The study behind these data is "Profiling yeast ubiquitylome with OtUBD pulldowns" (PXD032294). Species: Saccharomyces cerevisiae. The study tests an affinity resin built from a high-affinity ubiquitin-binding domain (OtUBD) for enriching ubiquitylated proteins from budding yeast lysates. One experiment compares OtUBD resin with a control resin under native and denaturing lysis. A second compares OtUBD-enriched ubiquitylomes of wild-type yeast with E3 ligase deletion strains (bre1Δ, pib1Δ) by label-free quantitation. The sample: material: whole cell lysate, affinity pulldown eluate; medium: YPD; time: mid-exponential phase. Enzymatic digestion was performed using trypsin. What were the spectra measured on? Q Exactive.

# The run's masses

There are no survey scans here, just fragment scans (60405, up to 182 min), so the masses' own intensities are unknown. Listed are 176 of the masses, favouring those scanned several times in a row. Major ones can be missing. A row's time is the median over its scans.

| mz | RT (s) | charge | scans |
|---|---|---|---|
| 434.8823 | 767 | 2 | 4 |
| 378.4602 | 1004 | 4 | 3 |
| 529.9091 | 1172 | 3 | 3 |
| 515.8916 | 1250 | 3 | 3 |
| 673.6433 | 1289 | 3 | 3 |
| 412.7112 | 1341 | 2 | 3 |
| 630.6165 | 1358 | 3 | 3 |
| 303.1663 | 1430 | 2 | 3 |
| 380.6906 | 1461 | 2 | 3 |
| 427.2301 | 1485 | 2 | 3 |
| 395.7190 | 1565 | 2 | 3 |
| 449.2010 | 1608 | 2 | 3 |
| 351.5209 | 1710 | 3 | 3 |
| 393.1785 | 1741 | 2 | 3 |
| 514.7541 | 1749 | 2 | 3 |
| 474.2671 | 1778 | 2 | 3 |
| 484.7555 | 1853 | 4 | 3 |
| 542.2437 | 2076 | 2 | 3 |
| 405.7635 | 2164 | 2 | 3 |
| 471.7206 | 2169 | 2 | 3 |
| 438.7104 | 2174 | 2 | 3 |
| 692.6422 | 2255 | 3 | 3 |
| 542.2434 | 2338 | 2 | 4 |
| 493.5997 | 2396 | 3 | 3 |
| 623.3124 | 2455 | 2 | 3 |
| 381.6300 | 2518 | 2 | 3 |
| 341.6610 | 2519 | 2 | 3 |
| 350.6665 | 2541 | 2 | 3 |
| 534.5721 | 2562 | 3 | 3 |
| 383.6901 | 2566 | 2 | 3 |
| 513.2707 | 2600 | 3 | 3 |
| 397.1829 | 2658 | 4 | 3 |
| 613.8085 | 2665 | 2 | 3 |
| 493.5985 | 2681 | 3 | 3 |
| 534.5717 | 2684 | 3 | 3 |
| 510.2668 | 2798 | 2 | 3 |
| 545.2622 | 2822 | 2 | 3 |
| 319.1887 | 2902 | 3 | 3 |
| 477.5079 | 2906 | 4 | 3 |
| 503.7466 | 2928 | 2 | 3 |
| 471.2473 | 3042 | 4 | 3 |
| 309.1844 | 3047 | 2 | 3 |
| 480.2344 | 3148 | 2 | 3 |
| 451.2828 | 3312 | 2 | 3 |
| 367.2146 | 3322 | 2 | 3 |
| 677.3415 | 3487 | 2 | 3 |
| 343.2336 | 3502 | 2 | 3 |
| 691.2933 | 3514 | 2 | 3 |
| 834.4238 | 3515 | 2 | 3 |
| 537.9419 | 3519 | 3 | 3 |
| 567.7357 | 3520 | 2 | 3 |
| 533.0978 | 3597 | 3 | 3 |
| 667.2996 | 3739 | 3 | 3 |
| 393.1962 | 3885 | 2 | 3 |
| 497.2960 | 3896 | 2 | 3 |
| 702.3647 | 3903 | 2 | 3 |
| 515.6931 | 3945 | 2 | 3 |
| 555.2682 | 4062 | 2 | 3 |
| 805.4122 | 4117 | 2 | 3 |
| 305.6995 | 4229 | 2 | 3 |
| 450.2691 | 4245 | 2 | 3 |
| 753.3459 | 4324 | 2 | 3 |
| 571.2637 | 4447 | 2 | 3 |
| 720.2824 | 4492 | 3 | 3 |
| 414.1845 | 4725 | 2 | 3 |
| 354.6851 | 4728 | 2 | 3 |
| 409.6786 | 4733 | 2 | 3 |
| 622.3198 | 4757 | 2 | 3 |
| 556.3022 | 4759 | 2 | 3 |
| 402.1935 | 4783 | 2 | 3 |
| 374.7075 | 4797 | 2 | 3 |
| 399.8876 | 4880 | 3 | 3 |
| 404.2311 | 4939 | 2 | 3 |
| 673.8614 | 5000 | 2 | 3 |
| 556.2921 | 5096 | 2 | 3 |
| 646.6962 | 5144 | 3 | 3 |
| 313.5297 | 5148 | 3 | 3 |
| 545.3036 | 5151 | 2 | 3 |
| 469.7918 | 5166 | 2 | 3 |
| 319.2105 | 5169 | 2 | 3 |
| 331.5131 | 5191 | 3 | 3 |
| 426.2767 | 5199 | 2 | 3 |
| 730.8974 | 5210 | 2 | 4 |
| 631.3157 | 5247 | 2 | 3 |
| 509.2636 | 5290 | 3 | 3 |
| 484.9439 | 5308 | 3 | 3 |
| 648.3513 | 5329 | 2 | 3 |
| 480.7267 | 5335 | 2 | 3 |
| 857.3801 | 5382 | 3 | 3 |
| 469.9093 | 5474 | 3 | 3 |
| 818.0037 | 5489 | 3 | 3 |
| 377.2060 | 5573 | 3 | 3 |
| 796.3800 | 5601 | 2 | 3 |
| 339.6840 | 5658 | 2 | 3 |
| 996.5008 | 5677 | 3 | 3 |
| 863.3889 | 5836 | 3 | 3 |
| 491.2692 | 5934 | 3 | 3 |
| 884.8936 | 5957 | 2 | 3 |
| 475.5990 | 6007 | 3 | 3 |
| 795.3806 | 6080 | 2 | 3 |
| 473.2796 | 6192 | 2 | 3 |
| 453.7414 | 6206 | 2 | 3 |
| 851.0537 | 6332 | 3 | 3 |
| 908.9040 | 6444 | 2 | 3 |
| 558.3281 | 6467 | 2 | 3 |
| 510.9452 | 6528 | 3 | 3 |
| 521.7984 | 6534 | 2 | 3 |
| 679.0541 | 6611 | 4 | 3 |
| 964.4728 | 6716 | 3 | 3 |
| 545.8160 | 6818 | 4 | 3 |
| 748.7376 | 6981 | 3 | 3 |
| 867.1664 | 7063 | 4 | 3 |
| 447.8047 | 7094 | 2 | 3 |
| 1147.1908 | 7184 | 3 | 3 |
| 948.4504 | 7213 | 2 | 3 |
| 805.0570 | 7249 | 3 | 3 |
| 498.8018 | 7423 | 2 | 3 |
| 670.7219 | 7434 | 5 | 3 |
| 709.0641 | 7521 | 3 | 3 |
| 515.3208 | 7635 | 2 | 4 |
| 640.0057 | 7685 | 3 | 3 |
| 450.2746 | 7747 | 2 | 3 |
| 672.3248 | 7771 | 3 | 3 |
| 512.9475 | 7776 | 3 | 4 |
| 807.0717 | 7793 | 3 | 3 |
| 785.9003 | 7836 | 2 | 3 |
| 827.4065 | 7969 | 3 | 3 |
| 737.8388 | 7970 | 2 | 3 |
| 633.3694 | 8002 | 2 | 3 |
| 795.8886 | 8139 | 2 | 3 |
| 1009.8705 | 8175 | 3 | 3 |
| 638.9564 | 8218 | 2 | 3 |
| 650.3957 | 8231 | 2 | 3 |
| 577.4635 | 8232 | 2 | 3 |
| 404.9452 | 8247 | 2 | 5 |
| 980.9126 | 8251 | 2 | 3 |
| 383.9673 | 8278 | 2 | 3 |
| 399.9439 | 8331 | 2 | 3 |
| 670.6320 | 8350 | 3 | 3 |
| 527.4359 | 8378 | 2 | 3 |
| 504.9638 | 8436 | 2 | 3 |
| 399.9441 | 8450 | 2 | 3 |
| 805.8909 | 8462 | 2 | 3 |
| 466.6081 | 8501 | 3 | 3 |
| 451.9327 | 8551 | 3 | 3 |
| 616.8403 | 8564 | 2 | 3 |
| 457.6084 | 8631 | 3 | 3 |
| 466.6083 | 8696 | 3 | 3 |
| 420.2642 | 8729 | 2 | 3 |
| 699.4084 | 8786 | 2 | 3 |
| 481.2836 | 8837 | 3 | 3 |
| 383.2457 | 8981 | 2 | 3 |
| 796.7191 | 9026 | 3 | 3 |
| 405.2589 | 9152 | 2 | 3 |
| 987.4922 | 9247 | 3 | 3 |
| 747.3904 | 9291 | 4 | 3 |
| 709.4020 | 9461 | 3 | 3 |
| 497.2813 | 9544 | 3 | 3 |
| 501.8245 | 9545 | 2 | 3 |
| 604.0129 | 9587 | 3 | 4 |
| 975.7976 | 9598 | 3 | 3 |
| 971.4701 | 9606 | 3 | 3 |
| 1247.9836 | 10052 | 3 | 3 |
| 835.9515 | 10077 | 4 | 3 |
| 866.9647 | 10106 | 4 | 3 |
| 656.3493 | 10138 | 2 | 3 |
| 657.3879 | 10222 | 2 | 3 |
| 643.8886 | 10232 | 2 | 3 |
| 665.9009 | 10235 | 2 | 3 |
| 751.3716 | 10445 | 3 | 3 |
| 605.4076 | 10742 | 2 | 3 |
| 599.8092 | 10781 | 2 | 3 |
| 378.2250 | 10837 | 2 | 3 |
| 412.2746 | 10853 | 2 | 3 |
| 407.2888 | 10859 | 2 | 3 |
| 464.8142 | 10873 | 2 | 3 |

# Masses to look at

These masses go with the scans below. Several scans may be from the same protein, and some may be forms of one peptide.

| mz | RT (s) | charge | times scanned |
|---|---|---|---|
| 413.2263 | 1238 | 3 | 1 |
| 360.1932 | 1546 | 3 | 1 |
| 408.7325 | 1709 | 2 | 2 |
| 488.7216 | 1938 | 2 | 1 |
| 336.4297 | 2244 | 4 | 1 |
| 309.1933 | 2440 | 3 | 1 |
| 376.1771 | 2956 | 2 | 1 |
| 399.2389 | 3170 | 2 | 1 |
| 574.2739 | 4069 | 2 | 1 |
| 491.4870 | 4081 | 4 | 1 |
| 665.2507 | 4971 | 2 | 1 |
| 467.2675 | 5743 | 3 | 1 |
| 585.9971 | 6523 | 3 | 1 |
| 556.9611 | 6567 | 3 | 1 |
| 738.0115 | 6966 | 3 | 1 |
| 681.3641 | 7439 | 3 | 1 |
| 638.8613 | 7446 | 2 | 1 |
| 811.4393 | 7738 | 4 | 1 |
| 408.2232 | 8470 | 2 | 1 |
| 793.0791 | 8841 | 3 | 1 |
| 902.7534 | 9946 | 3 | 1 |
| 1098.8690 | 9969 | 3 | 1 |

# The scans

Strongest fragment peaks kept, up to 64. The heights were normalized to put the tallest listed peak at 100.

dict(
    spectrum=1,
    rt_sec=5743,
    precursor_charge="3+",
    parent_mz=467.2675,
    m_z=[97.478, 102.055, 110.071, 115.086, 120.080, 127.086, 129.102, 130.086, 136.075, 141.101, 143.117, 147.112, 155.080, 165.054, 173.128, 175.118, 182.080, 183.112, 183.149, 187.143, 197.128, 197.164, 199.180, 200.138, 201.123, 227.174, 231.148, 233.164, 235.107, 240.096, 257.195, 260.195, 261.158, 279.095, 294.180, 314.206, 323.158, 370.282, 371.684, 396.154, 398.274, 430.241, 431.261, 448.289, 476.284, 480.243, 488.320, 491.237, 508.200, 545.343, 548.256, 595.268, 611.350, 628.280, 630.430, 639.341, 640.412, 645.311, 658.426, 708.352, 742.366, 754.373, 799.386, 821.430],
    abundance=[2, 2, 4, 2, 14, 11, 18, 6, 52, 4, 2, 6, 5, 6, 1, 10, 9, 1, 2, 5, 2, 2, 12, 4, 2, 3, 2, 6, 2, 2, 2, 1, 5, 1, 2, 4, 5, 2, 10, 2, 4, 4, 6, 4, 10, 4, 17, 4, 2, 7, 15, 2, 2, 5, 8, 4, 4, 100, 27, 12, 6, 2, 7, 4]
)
Peak annotations: {"175.118": "y1 +R", "491.237": "y4 +NAM", "548.256": "y5 +G", "645.311": "y6 +P", "323.158": "y6 2+", "742.366": "y7 +P", "371.684": "y7 2+", "799.386": "y8 +G", "488.320": "b4", "658.426": "b6 +IG", "628.280": "y6-NH3", "640.412": "b6-H2O", "630.430": "a6", "127.086": "internal GP-CO", "155.080": "internal GP", "233.164": "internal IF-CO", "261.158": "internal IF", "431.261": "internal IFIG", "120.080": "Imm-F"}
Rank 1: KVIFIGPPGNAMR (confidence 0.99)
Protein: Acetyl-CoA carboxylase (ACC1, Q00955)

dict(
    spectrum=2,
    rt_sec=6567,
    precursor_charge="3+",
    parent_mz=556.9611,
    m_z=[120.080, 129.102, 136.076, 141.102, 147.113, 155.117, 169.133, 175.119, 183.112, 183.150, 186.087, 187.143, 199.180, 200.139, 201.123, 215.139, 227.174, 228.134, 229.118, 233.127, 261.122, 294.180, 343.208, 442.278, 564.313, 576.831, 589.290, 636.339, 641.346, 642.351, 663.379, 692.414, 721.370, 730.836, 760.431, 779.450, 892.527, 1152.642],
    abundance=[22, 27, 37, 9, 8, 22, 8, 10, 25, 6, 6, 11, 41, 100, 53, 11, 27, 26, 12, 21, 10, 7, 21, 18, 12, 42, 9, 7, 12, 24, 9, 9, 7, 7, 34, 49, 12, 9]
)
Peak annotations: {"175.119": "y1 +R", "343.208": "y3 +AP", "442.278": "y4 +V", "692.414": "y6 +HL", "779.450": "y7 +S", "892.527": "y8 +L", "1152.642": "y10 +PY", "576.831": "y10 2+", "721.370": "y13 2+ +SSD", "228.134": "b2 +NL", "200.139": "a2", "183.112": "internal LS-H2O", "201.123": "internal LS", "233.127": "internal PY-CO", "261.122": "internal PY", "136.076": "Imm-Y"}
Rank 1: NLSSDPYLSHLVAPR (confidence 0.99)
Protein: Inhibitory regulator protein IRA2 (IRA2, P19158)

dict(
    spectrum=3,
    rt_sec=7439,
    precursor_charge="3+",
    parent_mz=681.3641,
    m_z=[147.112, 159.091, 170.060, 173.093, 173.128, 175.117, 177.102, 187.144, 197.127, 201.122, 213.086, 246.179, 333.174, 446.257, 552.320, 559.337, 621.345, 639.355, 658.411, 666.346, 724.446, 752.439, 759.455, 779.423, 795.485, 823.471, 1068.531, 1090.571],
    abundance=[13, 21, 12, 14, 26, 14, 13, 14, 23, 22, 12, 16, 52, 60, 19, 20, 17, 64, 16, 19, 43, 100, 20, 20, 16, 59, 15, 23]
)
Peak annotations: {"147.112": "y1 +K", "333.174": "y3 +AD", "446.257": "y4 +I", "559.337": "y5 +I", "658.411": "y6 +V", "759.455": "y7 +T", "1090.571": "y10 +DDT", "552.320": "b5", "639.355": "b6 +S", "752.439": "b7 +I", "823.471": "b8 +A", "621.345": "b6-H2O", "724.446": "a7", "173.128": "internal IS-CO", "201.122": "internal IS"}
Rank 1: RPNAISIAEDDTTVIIADK (confidence 0.99)
Protein: tRNA (guanine-N(7)-)-methyltransferase non-catalytic subunit TRM82 (TRM82, Q03774)

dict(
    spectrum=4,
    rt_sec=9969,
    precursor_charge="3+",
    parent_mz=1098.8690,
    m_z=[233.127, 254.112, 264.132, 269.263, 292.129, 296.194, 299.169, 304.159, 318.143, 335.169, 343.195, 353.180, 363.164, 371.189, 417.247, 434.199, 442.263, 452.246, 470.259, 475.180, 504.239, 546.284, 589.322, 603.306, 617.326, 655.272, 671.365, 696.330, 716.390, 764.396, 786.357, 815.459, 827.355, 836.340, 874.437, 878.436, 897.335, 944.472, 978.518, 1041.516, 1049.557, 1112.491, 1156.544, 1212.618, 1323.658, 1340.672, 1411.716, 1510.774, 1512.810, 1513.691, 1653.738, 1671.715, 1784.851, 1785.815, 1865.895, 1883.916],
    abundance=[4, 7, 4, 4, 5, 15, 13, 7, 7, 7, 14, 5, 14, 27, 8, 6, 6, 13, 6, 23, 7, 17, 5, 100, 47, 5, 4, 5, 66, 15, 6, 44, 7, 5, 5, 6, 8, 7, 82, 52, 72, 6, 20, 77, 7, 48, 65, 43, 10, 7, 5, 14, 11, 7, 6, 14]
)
Peak annotations: {"304.159": "y2 +ER", "417.247": "y3 +L", "546.284": "y4 +E", "603.306": "y5 +G", "716.390": "y6 +L", "815.459": "y7 +V", "978.518": "y8 +Y", "1049.557": "y9 +A", "1212.618": "y10 +Y", "1340.672": "y11 +Q", "1411.716": "y12 +A", "1510.774": "y13 +V", "617.326": "b6", "764.396": "b7 +F", "878.436": "b8 +N", "1112.491": "b10 +SM[Oxidation]", "1671.715": "b17", "1323.658": "y11-NH3", "1156.544": "y22-H2O 2+", "264.132": "internal QY-CO", "292.129": "internal QY", "299.169": "internal VAQ", "318.143": "internal PYG", "363.164": "internal AQY", "434.199": "internal AQYA"}
Rank 1: LSPYGVFNSM[Oxidation]SGGAETGIVAQYAYVLGELER (confidence 0.99)
Protein: NADPH dehydrogenase 2 (OYE2, Q03558)

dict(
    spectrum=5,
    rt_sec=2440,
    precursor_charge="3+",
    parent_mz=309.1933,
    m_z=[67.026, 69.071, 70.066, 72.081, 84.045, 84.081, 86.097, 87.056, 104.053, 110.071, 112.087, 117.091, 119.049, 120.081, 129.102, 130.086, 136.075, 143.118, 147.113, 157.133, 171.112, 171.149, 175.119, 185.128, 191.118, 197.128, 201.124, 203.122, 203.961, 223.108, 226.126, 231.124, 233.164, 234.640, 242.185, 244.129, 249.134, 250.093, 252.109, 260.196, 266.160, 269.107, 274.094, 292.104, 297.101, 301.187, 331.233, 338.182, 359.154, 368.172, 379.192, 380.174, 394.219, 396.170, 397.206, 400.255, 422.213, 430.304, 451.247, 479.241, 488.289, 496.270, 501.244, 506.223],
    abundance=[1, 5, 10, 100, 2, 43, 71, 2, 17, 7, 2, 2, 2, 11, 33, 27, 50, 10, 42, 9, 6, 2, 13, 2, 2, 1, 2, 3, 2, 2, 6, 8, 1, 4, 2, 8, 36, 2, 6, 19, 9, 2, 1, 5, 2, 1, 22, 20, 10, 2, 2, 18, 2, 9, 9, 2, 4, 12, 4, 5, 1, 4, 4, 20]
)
Peak annotations: {"147.113": "y1 +K", "260.196": "y2 +L", "331.233": "y3 +A", "430.304": "y4 +V", "266.160": "b2 +KH", "397.206": "b3 +M", "496.270": "b4 +V", "129.102": "y1-H2O", "130.086": "y1-NH3", "242.185": "y2-H2O", "249.134": "b2-NH3", "379.192": "b3-H2O", "380.174": "b3-NH3", "479.241": "b4-NH3", "143.118": "internal VA-CO", "157.133": "internal AL-CO", "171.112": "internal VA", "185.128": "internal AL", "269.107": "internal HM", "368.172": "internal HMV", "72.081": "Imm-V", "84.081": "Imm-K-NH3", "86.097": "Imm-L/I", "104.053": "Imm-M", "110.071": "Imm-H"}
Rank 1: KHMVVALK (confidence 0.99)
Protein: Acetyl-CoA carboxylase (ACC1, Q00955)

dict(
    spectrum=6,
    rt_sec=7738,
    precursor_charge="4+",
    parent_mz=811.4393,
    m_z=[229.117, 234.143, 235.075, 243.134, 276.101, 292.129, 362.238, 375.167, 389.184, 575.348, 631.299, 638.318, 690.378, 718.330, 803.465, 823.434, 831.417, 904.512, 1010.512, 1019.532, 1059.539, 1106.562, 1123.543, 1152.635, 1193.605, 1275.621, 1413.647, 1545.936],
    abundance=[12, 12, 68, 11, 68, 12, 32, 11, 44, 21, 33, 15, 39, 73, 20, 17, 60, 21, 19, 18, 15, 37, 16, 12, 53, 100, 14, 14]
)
Peak annotations: no assignments
Rank 1: none found

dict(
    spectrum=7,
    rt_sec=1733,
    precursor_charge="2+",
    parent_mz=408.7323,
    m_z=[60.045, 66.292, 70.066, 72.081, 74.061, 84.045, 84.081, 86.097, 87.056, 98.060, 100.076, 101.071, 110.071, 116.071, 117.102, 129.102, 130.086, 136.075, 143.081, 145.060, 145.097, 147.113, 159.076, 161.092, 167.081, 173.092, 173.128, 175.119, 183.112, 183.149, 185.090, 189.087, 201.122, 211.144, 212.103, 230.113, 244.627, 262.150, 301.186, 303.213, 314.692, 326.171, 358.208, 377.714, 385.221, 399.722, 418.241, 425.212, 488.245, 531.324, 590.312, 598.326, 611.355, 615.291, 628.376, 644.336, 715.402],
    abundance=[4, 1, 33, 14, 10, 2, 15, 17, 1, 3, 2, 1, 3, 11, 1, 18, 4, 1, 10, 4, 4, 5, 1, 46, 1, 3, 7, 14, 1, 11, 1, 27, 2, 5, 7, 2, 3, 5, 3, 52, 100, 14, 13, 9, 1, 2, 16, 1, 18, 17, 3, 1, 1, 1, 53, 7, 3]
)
Peak annotations: {"175.119": "y1 +R", "303.213": "y2 +K", "418.241": "y3 +D", "531.324": "y4 +L", "628.376": "y5 +P", "314.692": "y5 2+", "715.402": "y6 +S", "358.208": "y6 2+", "189.087": "b2 +TS", "611.355": "y5-NH3", "74.061": "a1", "161.092": "a2", "399.722": "precursor-H2O 2+", "167.081": "internal SP-H2O", "183.149": "internal PL-CO", "185.090": "internal SP", "211.144": "internal PL", "326.171": "internal PLD", "60.045": "Imm-S", "70.066": "Imm-P", "84.081": "Imm-K-NH3", "86.097": "Imm-L/I"}
Rank 1: TSPLDKR (confidence 0.99)
Protein: Acetyl-CoA carboxylase (ACC1, Q00955)

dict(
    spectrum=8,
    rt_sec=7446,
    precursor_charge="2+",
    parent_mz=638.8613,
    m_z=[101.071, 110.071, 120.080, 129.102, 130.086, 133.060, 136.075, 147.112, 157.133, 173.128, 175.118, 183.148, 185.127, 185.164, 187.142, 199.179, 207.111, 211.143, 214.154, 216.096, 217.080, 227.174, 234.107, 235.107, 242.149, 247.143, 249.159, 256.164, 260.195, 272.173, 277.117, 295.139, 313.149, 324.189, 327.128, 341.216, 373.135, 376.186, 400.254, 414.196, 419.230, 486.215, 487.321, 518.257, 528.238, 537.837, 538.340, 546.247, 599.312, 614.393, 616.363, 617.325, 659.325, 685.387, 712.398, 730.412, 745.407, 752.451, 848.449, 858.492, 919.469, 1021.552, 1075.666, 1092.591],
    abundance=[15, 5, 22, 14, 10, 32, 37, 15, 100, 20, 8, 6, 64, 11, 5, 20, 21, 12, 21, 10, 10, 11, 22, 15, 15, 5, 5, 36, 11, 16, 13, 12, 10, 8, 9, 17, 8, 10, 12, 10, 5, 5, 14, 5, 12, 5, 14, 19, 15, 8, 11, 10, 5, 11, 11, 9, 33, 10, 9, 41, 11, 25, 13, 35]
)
Peak annotations: {"147.112": "y1 +K", "260.195": "y2 +L", "487.321": "y4 +NL", "616.363": "y5 +E", "745.407": "y6 +E", "858.492": "y7 +I", "1021.552": "y8 +Y", "1092.591": "y9 +A", "185.127": "b2 +AI", "256.164": "b3 +A", "419.230": "b4 +Y", "129.102": "y1-H2O", "130.086": "y1-NH3", "157.133": "a2", "199.179": "internal LL-CO", "207.111": "internal AY-CO", "227.174": "internal LL", "235.107": "internal AY", "341.216": "internal NLL", "373.135": "internal EEN", "486.215": "internal IEEN", "136.075": "Imm-Y"}
Rank 1: AIAYIEENLLK (confidence 0.99)
Protein: Cyclin CCL1 (CCL1, P37366)

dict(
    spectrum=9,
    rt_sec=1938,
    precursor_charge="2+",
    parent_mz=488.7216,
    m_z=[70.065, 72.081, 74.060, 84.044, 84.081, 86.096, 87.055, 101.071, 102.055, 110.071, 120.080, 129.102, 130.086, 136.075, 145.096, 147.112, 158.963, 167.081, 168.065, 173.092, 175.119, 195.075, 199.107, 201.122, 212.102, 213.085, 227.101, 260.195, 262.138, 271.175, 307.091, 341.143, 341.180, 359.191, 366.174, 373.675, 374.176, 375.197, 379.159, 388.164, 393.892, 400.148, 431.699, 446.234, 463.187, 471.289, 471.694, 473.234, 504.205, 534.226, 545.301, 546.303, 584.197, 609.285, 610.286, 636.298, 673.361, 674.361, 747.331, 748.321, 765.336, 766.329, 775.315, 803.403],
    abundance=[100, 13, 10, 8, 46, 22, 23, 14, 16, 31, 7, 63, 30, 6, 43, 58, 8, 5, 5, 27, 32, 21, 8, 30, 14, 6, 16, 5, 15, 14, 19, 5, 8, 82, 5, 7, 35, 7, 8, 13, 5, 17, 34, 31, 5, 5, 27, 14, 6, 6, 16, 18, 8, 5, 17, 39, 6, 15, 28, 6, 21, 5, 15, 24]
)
Peak annotations: {"147.112": "y1 +K", "262.138": "y2 +D", "359.191": "y3 +P", "473.234": "y4 +N", "636.298": "y5 +Y", "765.336": "y6 +E", "431.699": "y7 2+ +P", "212.102": "b2 +NP", "341.143": "b3 +E", "504.205": "b4 +Y", "129.102": "y1-H2O", "130.086": "y1-NH3", "341.180": "y3-H2O", "747.331": "y6-H2O", "195.075": "b2-NH3", "87.055": "a1", "199.107": "internal PE-CO", "213.085": "internal PD", "227.101": "internal PE", "70.065": "Imm-P", "84.044": "Imm-E-H2O", "84.081": "Imm-K-NH3", "102.055": "Imm-E", "136.075": "Imm-Y"}
Rank 1: NPEYNPDK (confidence 0.99)
Protein: Acetyl-CoA carboxylase (ACC1, Q00955)

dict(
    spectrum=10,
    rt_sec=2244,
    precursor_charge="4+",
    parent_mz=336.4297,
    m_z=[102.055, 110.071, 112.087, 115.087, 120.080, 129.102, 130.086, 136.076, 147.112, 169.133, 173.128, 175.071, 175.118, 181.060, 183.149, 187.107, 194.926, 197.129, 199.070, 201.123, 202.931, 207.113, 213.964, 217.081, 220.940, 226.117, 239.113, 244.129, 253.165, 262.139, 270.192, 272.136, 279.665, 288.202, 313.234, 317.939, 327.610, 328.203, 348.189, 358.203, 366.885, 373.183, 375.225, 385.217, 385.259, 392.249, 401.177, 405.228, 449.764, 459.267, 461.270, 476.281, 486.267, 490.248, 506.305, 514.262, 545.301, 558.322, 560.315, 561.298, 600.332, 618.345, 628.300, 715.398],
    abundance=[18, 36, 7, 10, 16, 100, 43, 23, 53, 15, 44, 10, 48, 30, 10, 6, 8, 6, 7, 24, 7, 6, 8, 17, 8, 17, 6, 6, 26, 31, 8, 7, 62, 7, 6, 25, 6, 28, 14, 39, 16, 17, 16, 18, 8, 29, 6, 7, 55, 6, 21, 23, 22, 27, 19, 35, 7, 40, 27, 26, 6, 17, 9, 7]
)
Peak annotations: {"147.112": "y1 +K", "262.139": "y2 +D", "375.225": "y3 +L", "490.248": "y4 +D", "618.345": "y5 +K", "715.398": "y6 +P", "358.203": "y6 2+", "270.192": "b2 +LR", "385.217": "b3 +D", "514.262": "b4 +E", "628.300": "b5 +N", "129.102": "y1-H2O", "130.086": "y1-NH3", "244.129": "y2-H2O", "600.332": "y5-H2O", "253.165": "b2-NH3", "486.267": "a4", "401.177": "internal RDE", "102.055": "Imm-E", "112.087": "Imm-R-NH3"}
Rank 1: LRDENPKDLDK (confidence 0.99)
Protein: Acetyl-CoA carboxylase (ACC1, Q00955)

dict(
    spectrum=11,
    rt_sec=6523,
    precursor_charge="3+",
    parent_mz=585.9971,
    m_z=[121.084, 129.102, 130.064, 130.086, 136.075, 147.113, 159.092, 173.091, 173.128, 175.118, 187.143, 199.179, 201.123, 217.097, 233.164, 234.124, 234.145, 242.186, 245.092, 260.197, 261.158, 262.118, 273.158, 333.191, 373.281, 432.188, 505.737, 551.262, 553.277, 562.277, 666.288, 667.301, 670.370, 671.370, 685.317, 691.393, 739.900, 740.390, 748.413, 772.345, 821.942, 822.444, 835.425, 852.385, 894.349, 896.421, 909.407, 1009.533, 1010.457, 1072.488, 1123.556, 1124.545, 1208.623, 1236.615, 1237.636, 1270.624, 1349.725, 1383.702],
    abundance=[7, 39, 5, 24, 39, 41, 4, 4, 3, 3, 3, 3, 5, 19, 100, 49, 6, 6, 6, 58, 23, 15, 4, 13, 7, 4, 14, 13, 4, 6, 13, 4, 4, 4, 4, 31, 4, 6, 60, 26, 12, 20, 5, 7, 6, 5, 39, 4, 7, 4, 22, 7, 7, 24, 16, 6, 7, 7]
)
Peak annotations: {"147.113": "y1 +K", "260.197": "y2 +L", "373.281": "y3 +I", "187.143": "y3 2+", "691.393": "y12 2+", "748.413": "y13 2+ +N", "821.942": "y14 2+ +F", "261.158": "b2 +LF", "1270.624": "b11", "1383.702": "b12 +I", "129.102": "y1-H2O", "130.086": "y1-NH3", "242.186": "y2-H2O", "740.390": "b13-NH3 2+", "233.164": "a2", "234.124": "internal FN-CO", "262.118": "internal FN", "822.444": "y14 2+ 13C"}
Rank 1: LFNGPNVREENIILK (confidence 0.99)
Protein: Acetyl-CoA carboxylase (ACC1, Q00955)

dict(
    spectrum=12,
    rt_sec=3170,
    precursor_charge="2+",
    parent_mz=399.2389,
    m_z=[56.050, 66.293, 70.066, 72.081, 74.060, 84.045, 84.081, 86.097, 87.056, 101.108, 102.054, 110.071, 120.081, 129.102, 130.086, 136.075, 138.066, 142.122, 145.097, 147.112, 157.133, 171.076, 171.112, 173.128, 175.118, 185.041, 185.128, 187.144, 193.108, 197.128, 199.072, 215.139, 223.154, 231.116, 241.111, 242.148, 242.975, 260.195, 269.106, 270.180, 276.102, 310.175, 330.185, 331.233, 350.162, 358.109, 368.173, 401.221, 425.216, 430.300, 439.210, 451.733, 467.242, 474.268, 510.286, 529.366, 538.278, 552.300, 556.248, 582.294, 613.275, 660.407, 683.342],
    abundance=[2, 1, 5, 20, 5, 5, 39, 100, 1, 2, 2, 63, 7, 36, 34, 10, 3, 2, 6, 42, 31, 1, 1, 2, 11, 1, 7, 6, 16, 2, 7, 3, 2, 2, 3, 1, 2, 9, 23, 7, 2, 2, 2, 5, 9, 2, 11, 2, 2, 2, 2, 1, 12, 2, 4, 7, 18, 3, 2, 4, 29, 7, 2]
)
Relative to scan 5, this peptide measures about 128.09 Da lighter. Shared peaks include scan 5's y1, y2, y3 and y4. Shifted by that mass: that scan's b3 to 269.106 (b2 here), b4 to 368.173 (b3 here).
Peak annotations: {"147.112": "y1 +K", "260.195": "y2 +L", "331.233": "y3 +A", "430.300": "y4 +V", "529.366": "y5 +V", "660.407": "y6 +M", "269.106": "b2 +HM", "368.173": "b3 +V", "467.242": "b4 +V", "538.278": "b5 +A", "129.102": "y1-H2O", "130.086": "y1-NH3", "350.162": "b3-H2O", "241.111": "a2", "510.286": "a5", "157.133": "internal AL-CO", "171.112": "internal VA", "185.128": "internal AL", "231.116": "internal MV", "270.180": "internal VVA", "330.185": "internal MVV", "401.221": "internal MVVA", "72.081": "Imm-V", "84.081": "Imm-K-NH3", "86.097": "Imm-L/I", "101.108": "Imm-K", "110.071": "Imm-H"}
Rank 1: HMVVALK (confidence 0.99)
Protein: Acetyl-CoA carboxylase (ACC1, Q00955)

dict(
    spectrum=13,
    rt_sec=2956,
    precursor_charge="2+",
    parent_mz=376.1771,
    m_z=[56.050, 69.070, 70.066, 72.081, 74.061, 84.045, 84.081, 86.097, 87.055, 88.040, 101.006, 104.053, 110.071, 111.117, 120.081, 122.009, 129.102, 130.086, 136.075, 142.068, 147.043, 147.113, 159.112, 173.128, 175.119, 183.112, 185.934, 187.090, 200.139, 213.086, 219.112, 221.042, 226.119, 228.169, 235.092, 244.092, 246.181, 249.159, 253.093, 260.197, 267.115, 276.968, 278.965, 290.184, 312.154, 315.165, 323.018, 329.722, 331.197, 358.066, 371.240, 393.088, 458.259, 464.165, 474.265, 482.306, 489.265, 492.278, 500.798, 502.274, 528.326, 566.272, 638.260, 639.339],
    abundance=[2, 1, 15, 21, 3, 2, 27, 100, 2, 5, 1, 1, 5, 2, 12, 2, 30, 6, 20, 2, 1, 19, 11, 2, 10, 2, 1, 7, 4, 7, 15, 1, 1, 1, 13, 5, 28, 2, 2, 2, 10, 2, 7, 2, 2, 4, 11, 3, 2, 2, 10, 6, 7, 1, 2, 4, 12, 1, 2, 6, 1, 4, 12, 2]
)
Peak annotations: {"147.113": "y1 +K", "246.181": "y2 +V", "489.265": "y5 +AGD", "638.260": "y6 +C[Methylthio]", "129.102": "y1-H2O", "130.086": "y1-NH3", "228.169": "y2-H2O", "235.092": "a2", "221.042": "internal C[Methylthio]A", "244.092": "internal AGD", "393.088": "internal C[Methylthio]AGD", "72.081": "Imm-V", "84.081": "Imm-K-NH3", "86.097": "Imm-L/I", "88.040": "Imm-D"}
Rank 1: LC[Methylthio]AGDVK (confidence 0.90)
Protein: Peptidyl-prolyl cis-trans isomerase CYP7 (CPR7, P47103)

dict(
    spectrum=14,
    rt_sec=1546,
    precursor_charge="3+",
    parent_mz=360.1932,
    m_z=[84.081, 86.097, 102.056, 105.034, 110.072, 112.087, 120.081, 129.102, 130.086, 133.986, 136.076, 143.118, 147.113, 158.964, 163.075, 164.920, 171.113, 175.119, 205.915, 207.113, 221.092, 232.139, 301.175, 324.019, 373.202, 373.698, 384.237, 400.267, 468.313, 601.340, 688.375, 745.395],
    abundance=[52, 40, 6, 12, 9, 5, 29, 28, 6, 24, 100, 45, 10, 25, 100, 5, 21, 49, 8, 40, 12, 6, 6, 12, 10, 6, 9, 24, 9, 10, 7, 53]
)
Peak annotations: {"175.119": "y1 +R", "400.267": "y3 +PK", "601.340": "y5 +SN", "301.175": "y5 2+", "688.375": "y6 +S", "745.395": "y7 +G", "373.202": "y7 2+", "171.113": "b2 +VA", "143.118": "a2", "221.092": "internal YG", "84.081": "Imm-K-NH3", "112.087": "Imm-R-NH3", "136.076": "Imm-Y"}
Rank 1: VAYGSSNPKR (confidence 0.99)
Protein: Acetyl-CoA carboxylase (ACC1, Q00955)

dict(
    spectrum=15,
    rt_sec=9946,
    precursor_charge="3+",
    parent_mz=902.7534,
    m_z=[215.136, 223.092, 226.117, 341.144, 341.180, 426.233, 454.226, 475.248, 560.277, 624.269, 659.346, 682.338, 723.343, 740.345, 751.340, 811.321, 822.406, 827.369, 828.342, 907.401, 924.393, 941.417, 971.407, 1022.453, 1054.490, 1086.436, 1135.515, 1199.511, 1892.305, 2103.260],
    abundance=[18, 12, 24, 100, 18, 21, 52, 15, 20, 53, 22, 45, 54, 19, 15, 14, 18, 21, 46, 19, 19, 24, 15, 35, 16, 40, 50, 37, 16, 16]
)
Peak annotations: {"624.269": "y5", "723.343": "y6 +V", "822.406": "y7 +V", "971.407": "y8 +C[Methylthio]", "1086.436": "y9 +D", "1199.511": "y10 +L", "828.342": "b8", "941.417": "b9 +I", "1054.490": "b10 +I", "560.277": "y5-CH4SO", "659.346": "y6-CH4SO", "1135.515": "y10-CH4SO", "811.321": "b8-NH3", "924.393": "b9-NH3", "341.144": "internal PQD", "454.226": "internal IPQD", "682.338": "internal PQDILD"}
Rank 1: NSPAEDDVIIPQDILDC[Methylthio]VVTNSM[Oxidation]R (confidence 0.90)
Protein: Nucleoporin NUP85 (NUP85, P46673)

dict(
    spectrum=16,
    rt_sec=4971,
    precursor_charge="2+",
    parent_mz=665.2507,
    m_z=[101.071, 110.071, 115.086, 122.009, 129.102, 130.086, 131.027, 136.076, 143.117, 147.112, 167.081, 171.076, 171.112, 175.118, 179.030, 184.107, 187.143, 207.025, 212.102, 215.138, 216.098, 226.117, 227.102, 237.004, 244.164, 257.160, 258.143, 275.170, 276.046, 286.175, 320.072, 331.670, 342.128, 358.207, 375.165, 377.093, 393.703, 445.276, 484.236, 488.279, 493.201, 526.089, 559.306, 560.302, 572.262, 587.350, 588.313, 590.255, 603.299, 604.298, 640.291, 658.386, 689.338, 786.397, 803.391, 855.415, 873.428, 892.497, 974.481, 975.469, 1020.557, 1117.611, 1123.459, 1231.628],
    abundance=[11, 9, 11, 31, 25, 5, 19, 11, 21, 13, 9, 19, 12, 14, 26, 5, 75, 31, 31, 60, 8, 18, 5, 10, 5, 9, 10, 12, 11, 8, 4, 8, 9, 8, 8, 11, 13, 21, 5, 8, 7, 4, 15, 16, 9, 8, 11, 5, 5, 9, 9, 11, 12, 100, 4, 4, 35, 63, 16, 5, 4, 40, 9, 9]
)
Peak annotations: {"147.112": "y1 +K", "275.170": "y2 +Q", "445.276": "y4 +GL", "560.302": "y5 +D", "689.338": "y6 +E", "786.397": "y7 +P", "393.703": "y7 2+", "873.428": "y8 +S", "974.481": "y9 +T", "207.025": "b2 +GC[Methylthio]", "129.102": "y1-H2O", "130.086": "y1-NH3", "257.160": "y2-H2O", "258.143": "y2-NH3", "855.415": "y8-H2O", "526.089": "b5-H2O", "179.030": "a2", "342.128": "internal PED", "640.291": "internal PEDGLQ", "101.071": "Imm-Q"}
Rank 1: GC[Methylthio]C[Methylthio]TSPEDGLQK (confidence 0.99)
Protein: Acetyl-CoA carboxylase (ACC1, Q00955)

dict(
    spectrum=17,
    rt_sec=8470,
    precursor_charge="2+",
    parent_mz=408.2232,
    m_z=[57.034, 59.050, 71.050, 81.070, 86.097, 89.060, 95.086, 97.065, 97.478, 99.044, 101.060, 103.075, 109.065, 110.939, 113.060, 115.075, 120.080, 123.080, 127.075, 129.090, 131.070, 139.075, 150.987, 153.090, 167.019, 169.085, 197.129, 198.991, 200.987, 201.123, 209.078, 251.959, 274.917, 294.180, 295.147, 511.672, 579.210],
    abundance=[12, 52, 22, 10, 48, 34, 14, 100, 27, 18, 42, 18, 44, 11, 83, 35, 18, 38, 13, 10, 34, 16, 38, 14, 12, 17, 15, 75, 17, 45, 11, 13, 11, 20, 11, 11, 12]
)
Peak annotations: no assignments
Rank 1: none found

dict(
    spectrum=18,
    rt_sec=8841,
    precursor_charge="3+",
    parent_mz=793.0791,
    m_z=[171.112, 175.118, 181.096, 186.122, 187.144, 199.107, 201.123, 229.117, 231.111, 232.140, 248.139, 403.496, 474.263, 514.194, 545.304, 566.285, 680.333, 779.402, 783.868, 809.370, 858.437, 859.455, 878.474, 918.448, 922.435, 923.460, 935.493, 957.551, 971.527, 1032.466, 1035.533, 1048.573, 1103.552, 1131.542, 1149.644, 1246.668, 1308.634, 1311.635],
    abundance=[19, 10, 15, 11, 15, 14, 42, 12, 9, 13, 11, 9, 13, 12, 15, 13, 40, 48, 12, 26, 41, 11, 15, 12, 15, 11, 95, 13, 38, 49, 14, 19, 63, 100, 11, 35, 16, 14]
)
Peak annotations: {"566.285": "y5", "680.333": "y6 +N", "779.402": "y7 +V", "878.474": "y8 +V", "935.493": "y9 +G", "1048.573": "y10 +I", "1149.644": "y11 +T", "1246.668": "y12 +P", "229.117": "b2 +DL", "918.448": "b8", "1032.466": "b9 +N", "1131.542": "b10 +V", "1311.635": "b12-H2O", "201.123": "a2", "171.112": "internal LG", "181.096": "internal PT-H2O", "199.107": "internal PT"}
Rank 1: DLGDDRVFNVPTIGVVNSNFAK (confidence 0.99)
Protein: Nucleoporin NUP85 (NUP85, P46673)

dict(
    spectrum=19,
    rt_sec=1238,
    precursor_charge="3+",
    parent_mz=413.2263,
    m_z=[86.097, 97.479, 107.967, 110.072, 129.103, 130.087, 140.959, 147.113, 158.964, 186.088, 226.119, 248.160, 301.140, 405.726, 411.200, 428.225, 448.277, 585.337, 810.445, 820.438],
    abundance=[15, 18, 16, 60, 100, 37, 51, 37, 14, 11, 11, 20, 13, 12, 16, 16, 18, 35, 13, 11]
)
Peak annotations: {"147.113": "y1 +K", "248.160": "y2 +T", "448.277": "y4 +SI", "585.337": "y5 +H", "810.445": "y7 +PQ", "405.726": "y7 2+", "428.225": "b4", "129.103": "y1-H2O", "130.087": "y1-NH3", "411.200": "b4-NH3", "186.088": "internal AN", "226.119": "internal PQ", "86.097": "Imm-L/I", "110.072": "Imm-H"}
Rank 1: KANNPQHSITK (confidence 0.99)
Protein: NADPH dehydrogenase 2 (OYE2, Q03558)

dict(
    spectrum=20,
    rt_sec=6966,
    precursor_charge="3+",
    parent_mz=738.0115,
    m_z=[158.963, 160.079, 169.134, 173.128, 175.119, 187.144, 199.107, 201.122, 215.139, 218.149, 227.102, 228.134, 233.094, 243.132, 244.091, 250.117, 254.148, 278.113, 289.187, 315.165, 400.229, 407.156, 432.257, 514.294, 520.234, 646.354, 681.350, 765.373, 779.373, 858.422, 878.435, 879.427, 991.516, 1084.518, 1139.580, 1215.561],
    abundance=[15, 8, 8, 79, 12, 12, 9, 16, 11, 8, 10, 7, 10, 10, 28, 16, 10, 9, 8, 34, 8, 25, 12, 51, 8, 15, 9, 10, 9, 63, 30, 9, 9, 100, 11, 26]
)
Peak annotations: {"175.119": "y1 +R", "432.257": "y3 +KE", "646.354": "y5 +VD", "858.422": "y7 +PD", "1084.518": "y9 +PE", "1215.561": "y10 +M", "201.122": "b2 +SL", "315.165": "b3 +N", "173.128": "a2", "199.107": "internal PE-CO", "227.102": "internal PE", "228.134": "internal LN", "244.091": "internal NE", "250.117": "internal NY-CO", "278.113": "internal NY", "407.156": "internal NEY", "520.234": "internal YINE"}
Rank 1: SLNYINEYMPEPDVDKER (confidence 0.90)
Protein: Peptidyl-prolyl cis-trans isomerase CYP7 (CPR7, P47103)

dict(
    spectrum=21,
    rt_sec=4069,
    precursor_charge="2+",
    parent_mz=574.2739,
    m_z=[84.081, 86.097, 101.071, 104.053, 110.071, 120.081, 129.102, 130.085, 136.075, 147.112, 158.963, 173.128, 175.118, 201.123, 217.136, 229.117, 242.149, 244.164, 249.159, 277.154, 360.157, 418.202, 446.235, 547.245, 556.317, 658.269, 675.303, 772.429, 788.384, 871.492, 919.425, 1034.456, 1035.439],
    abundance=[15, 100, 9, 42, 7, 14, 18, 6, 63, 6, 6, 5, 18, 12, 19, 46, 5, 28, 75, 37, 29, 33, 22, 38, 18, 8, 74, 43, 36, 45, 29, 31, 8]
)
Peak annotations: {"175.118": "y1 +R", "418.202": "y4 +GGE", "547.245": "y5 +E", "675.303": "y6 +Q", "788.384": "y7 +L", "919.425": "y8 +M", "1034.456": "y9 +D", "229.117": "b2 +ID", "360.157": "b3 +M", "201.123": "a2", "242.149": "internal LQ", "86.097": "Imm-L/I", "101.071": "Imm-Q", "104.053": "Imm-M"}
Rank 1: IDMLQEGGER (confidence 0.99)
Protein: Vacuolar protein sorting-associated protein 21 (VPS21, P36017)

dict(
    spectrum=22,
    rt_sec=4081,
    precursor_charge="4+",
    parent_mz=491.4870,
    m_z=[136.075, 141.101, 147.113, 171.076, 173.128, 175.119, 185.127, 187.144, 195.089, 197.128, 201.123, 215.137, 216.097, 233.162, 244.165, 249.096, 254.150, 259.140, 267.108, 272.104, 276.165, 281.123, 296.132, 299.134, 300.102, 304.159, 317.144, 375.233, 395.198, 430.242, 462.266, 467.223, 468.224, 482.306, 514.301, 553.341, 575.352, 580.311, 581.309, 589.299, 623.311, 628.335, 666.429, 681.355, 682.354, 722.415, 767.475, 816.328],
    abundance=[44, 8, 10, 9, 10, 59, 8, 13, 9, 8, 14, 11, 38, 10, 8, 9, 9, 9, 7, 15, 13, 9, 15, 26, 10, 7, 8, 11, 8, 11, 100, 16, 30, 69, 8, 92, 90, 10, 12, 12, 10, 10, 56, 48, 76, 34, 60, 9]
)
Peak annotations: {"175.119": "y1 +R", "276.165": "y2 +T", "375.233": "y3 +V", "462.266": "y4 +S", "575.352": "y5 +L", "722.415": "y6 +F", "430.242": "y7 2+ +H", "296.132": "b3 +TGH", "259.140": "y2-NH3", "136.075": "Imm-Y"}
Rank 1: TGHTGKDYDEHFLSVTR (confidence 0.99)
Protein: Inhibitory regulator protein IRA2 (IRA2, P19158)
Another precursor seems to contribute: NTTIAPPIR/2 at m/z 491.79, with b2 216.097, b3 317.144, y4 482.306, y5 553.341, y6 666.429, y7 767.475

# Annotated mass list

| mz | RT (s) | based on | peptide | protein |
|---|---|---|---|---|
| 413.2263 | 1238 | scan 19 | KANNPQHSITK | OYE2 |
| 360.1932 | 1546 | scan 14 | VAYGSSNPKR | ACC1 |
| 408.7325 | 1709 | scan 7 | TSPLDKR | ACC1 |
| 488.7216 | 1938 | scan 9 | NPEYNPDK | ACC1 |
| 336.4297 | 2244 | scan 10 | LRDENPKDLDK | ACC1 |
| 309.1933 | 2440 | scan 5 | KHMVVALK | ACC1 |
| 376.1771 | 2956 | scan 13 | LC[Methylthio]AGDVK | CPR7 |
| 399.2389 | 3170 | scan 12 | HMVVALK | ACC1 |
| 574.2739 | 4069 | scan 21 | IDMLQEGGER | VPS21 |
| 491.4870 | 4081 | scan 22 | TGHTGKDYDEHFLSVTR | IRA2 |
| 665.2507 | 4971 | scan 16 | GC[Methylthio]C[Methylthio]TSPEDGLQK | ACC1 |
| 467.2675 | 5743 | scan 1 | KVIFIGPPGNAMR | ACC1 |
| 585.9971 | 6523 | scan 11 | LFNGPNVREENIILK | ACC1 |
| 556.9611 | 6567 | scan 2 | NLSSDPYLSHLVAPR | IRA2 |
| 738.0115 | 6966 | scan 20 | SLNYINEYMPEPDVDKER | CPR7 |
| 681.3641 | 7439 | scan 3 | RPNAISIAEDDTTVIIADK | TRM82 |
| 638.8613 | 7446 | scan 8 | AIAYIEENLLK | CCL1 |
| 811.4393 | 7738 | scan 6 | no label | - |
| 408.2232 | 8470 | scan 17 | no label | - |
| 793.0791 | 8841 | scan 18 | DLGDDRVFNVPTIGVVNSNFAK | NUP85 |
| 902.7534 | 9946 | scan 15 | NSPAEDDVIIPQDILDC[Methylthio]VVTNSM[Oxidation]R | NUP85 |
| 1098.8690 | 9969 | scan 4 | LSPYGVFNSM[Oxidation]SGGAETGIVAQYAYVLGELER | OYE2 |

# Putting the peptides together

- Scans 1, 5, 7, 9, 10, 11, 12, 14 and 16: 9 peptides of Acetyl-CoA carboxylase (ACC1, Q00955). These scans cover residues 169-181, 230-241, 521-528, 891-898, 939-964, 1055-1064 and 1329-1335 of its 2233 residues.
- Scans 2 and 22: 2 peptides of Inhibitory regulator protein IRA2 (IRA2, P19158). These scans cover residues 553-569 and 931-945 of its 3079 residues.
- Scans 4 and 19: 2 peptides of NADPH dehydrogenase 2 (OYE2, Q03558). These scans cover residues 154-164 and 245-275 of its 400 residues.
- Scans 13 and 20: 2 peptides of Peptidyl-prolyl cis-trans isomerase CYP7 (CPR7, P47103). These scans cover residues 40-46 and 266-283 of its 393 residues.
- Scans 15 and 18: 2 peptides of Nucleoporin NUP85 (NUP85, P46673). These scans cover residues 117-138 and 598-621 of its 744 residues.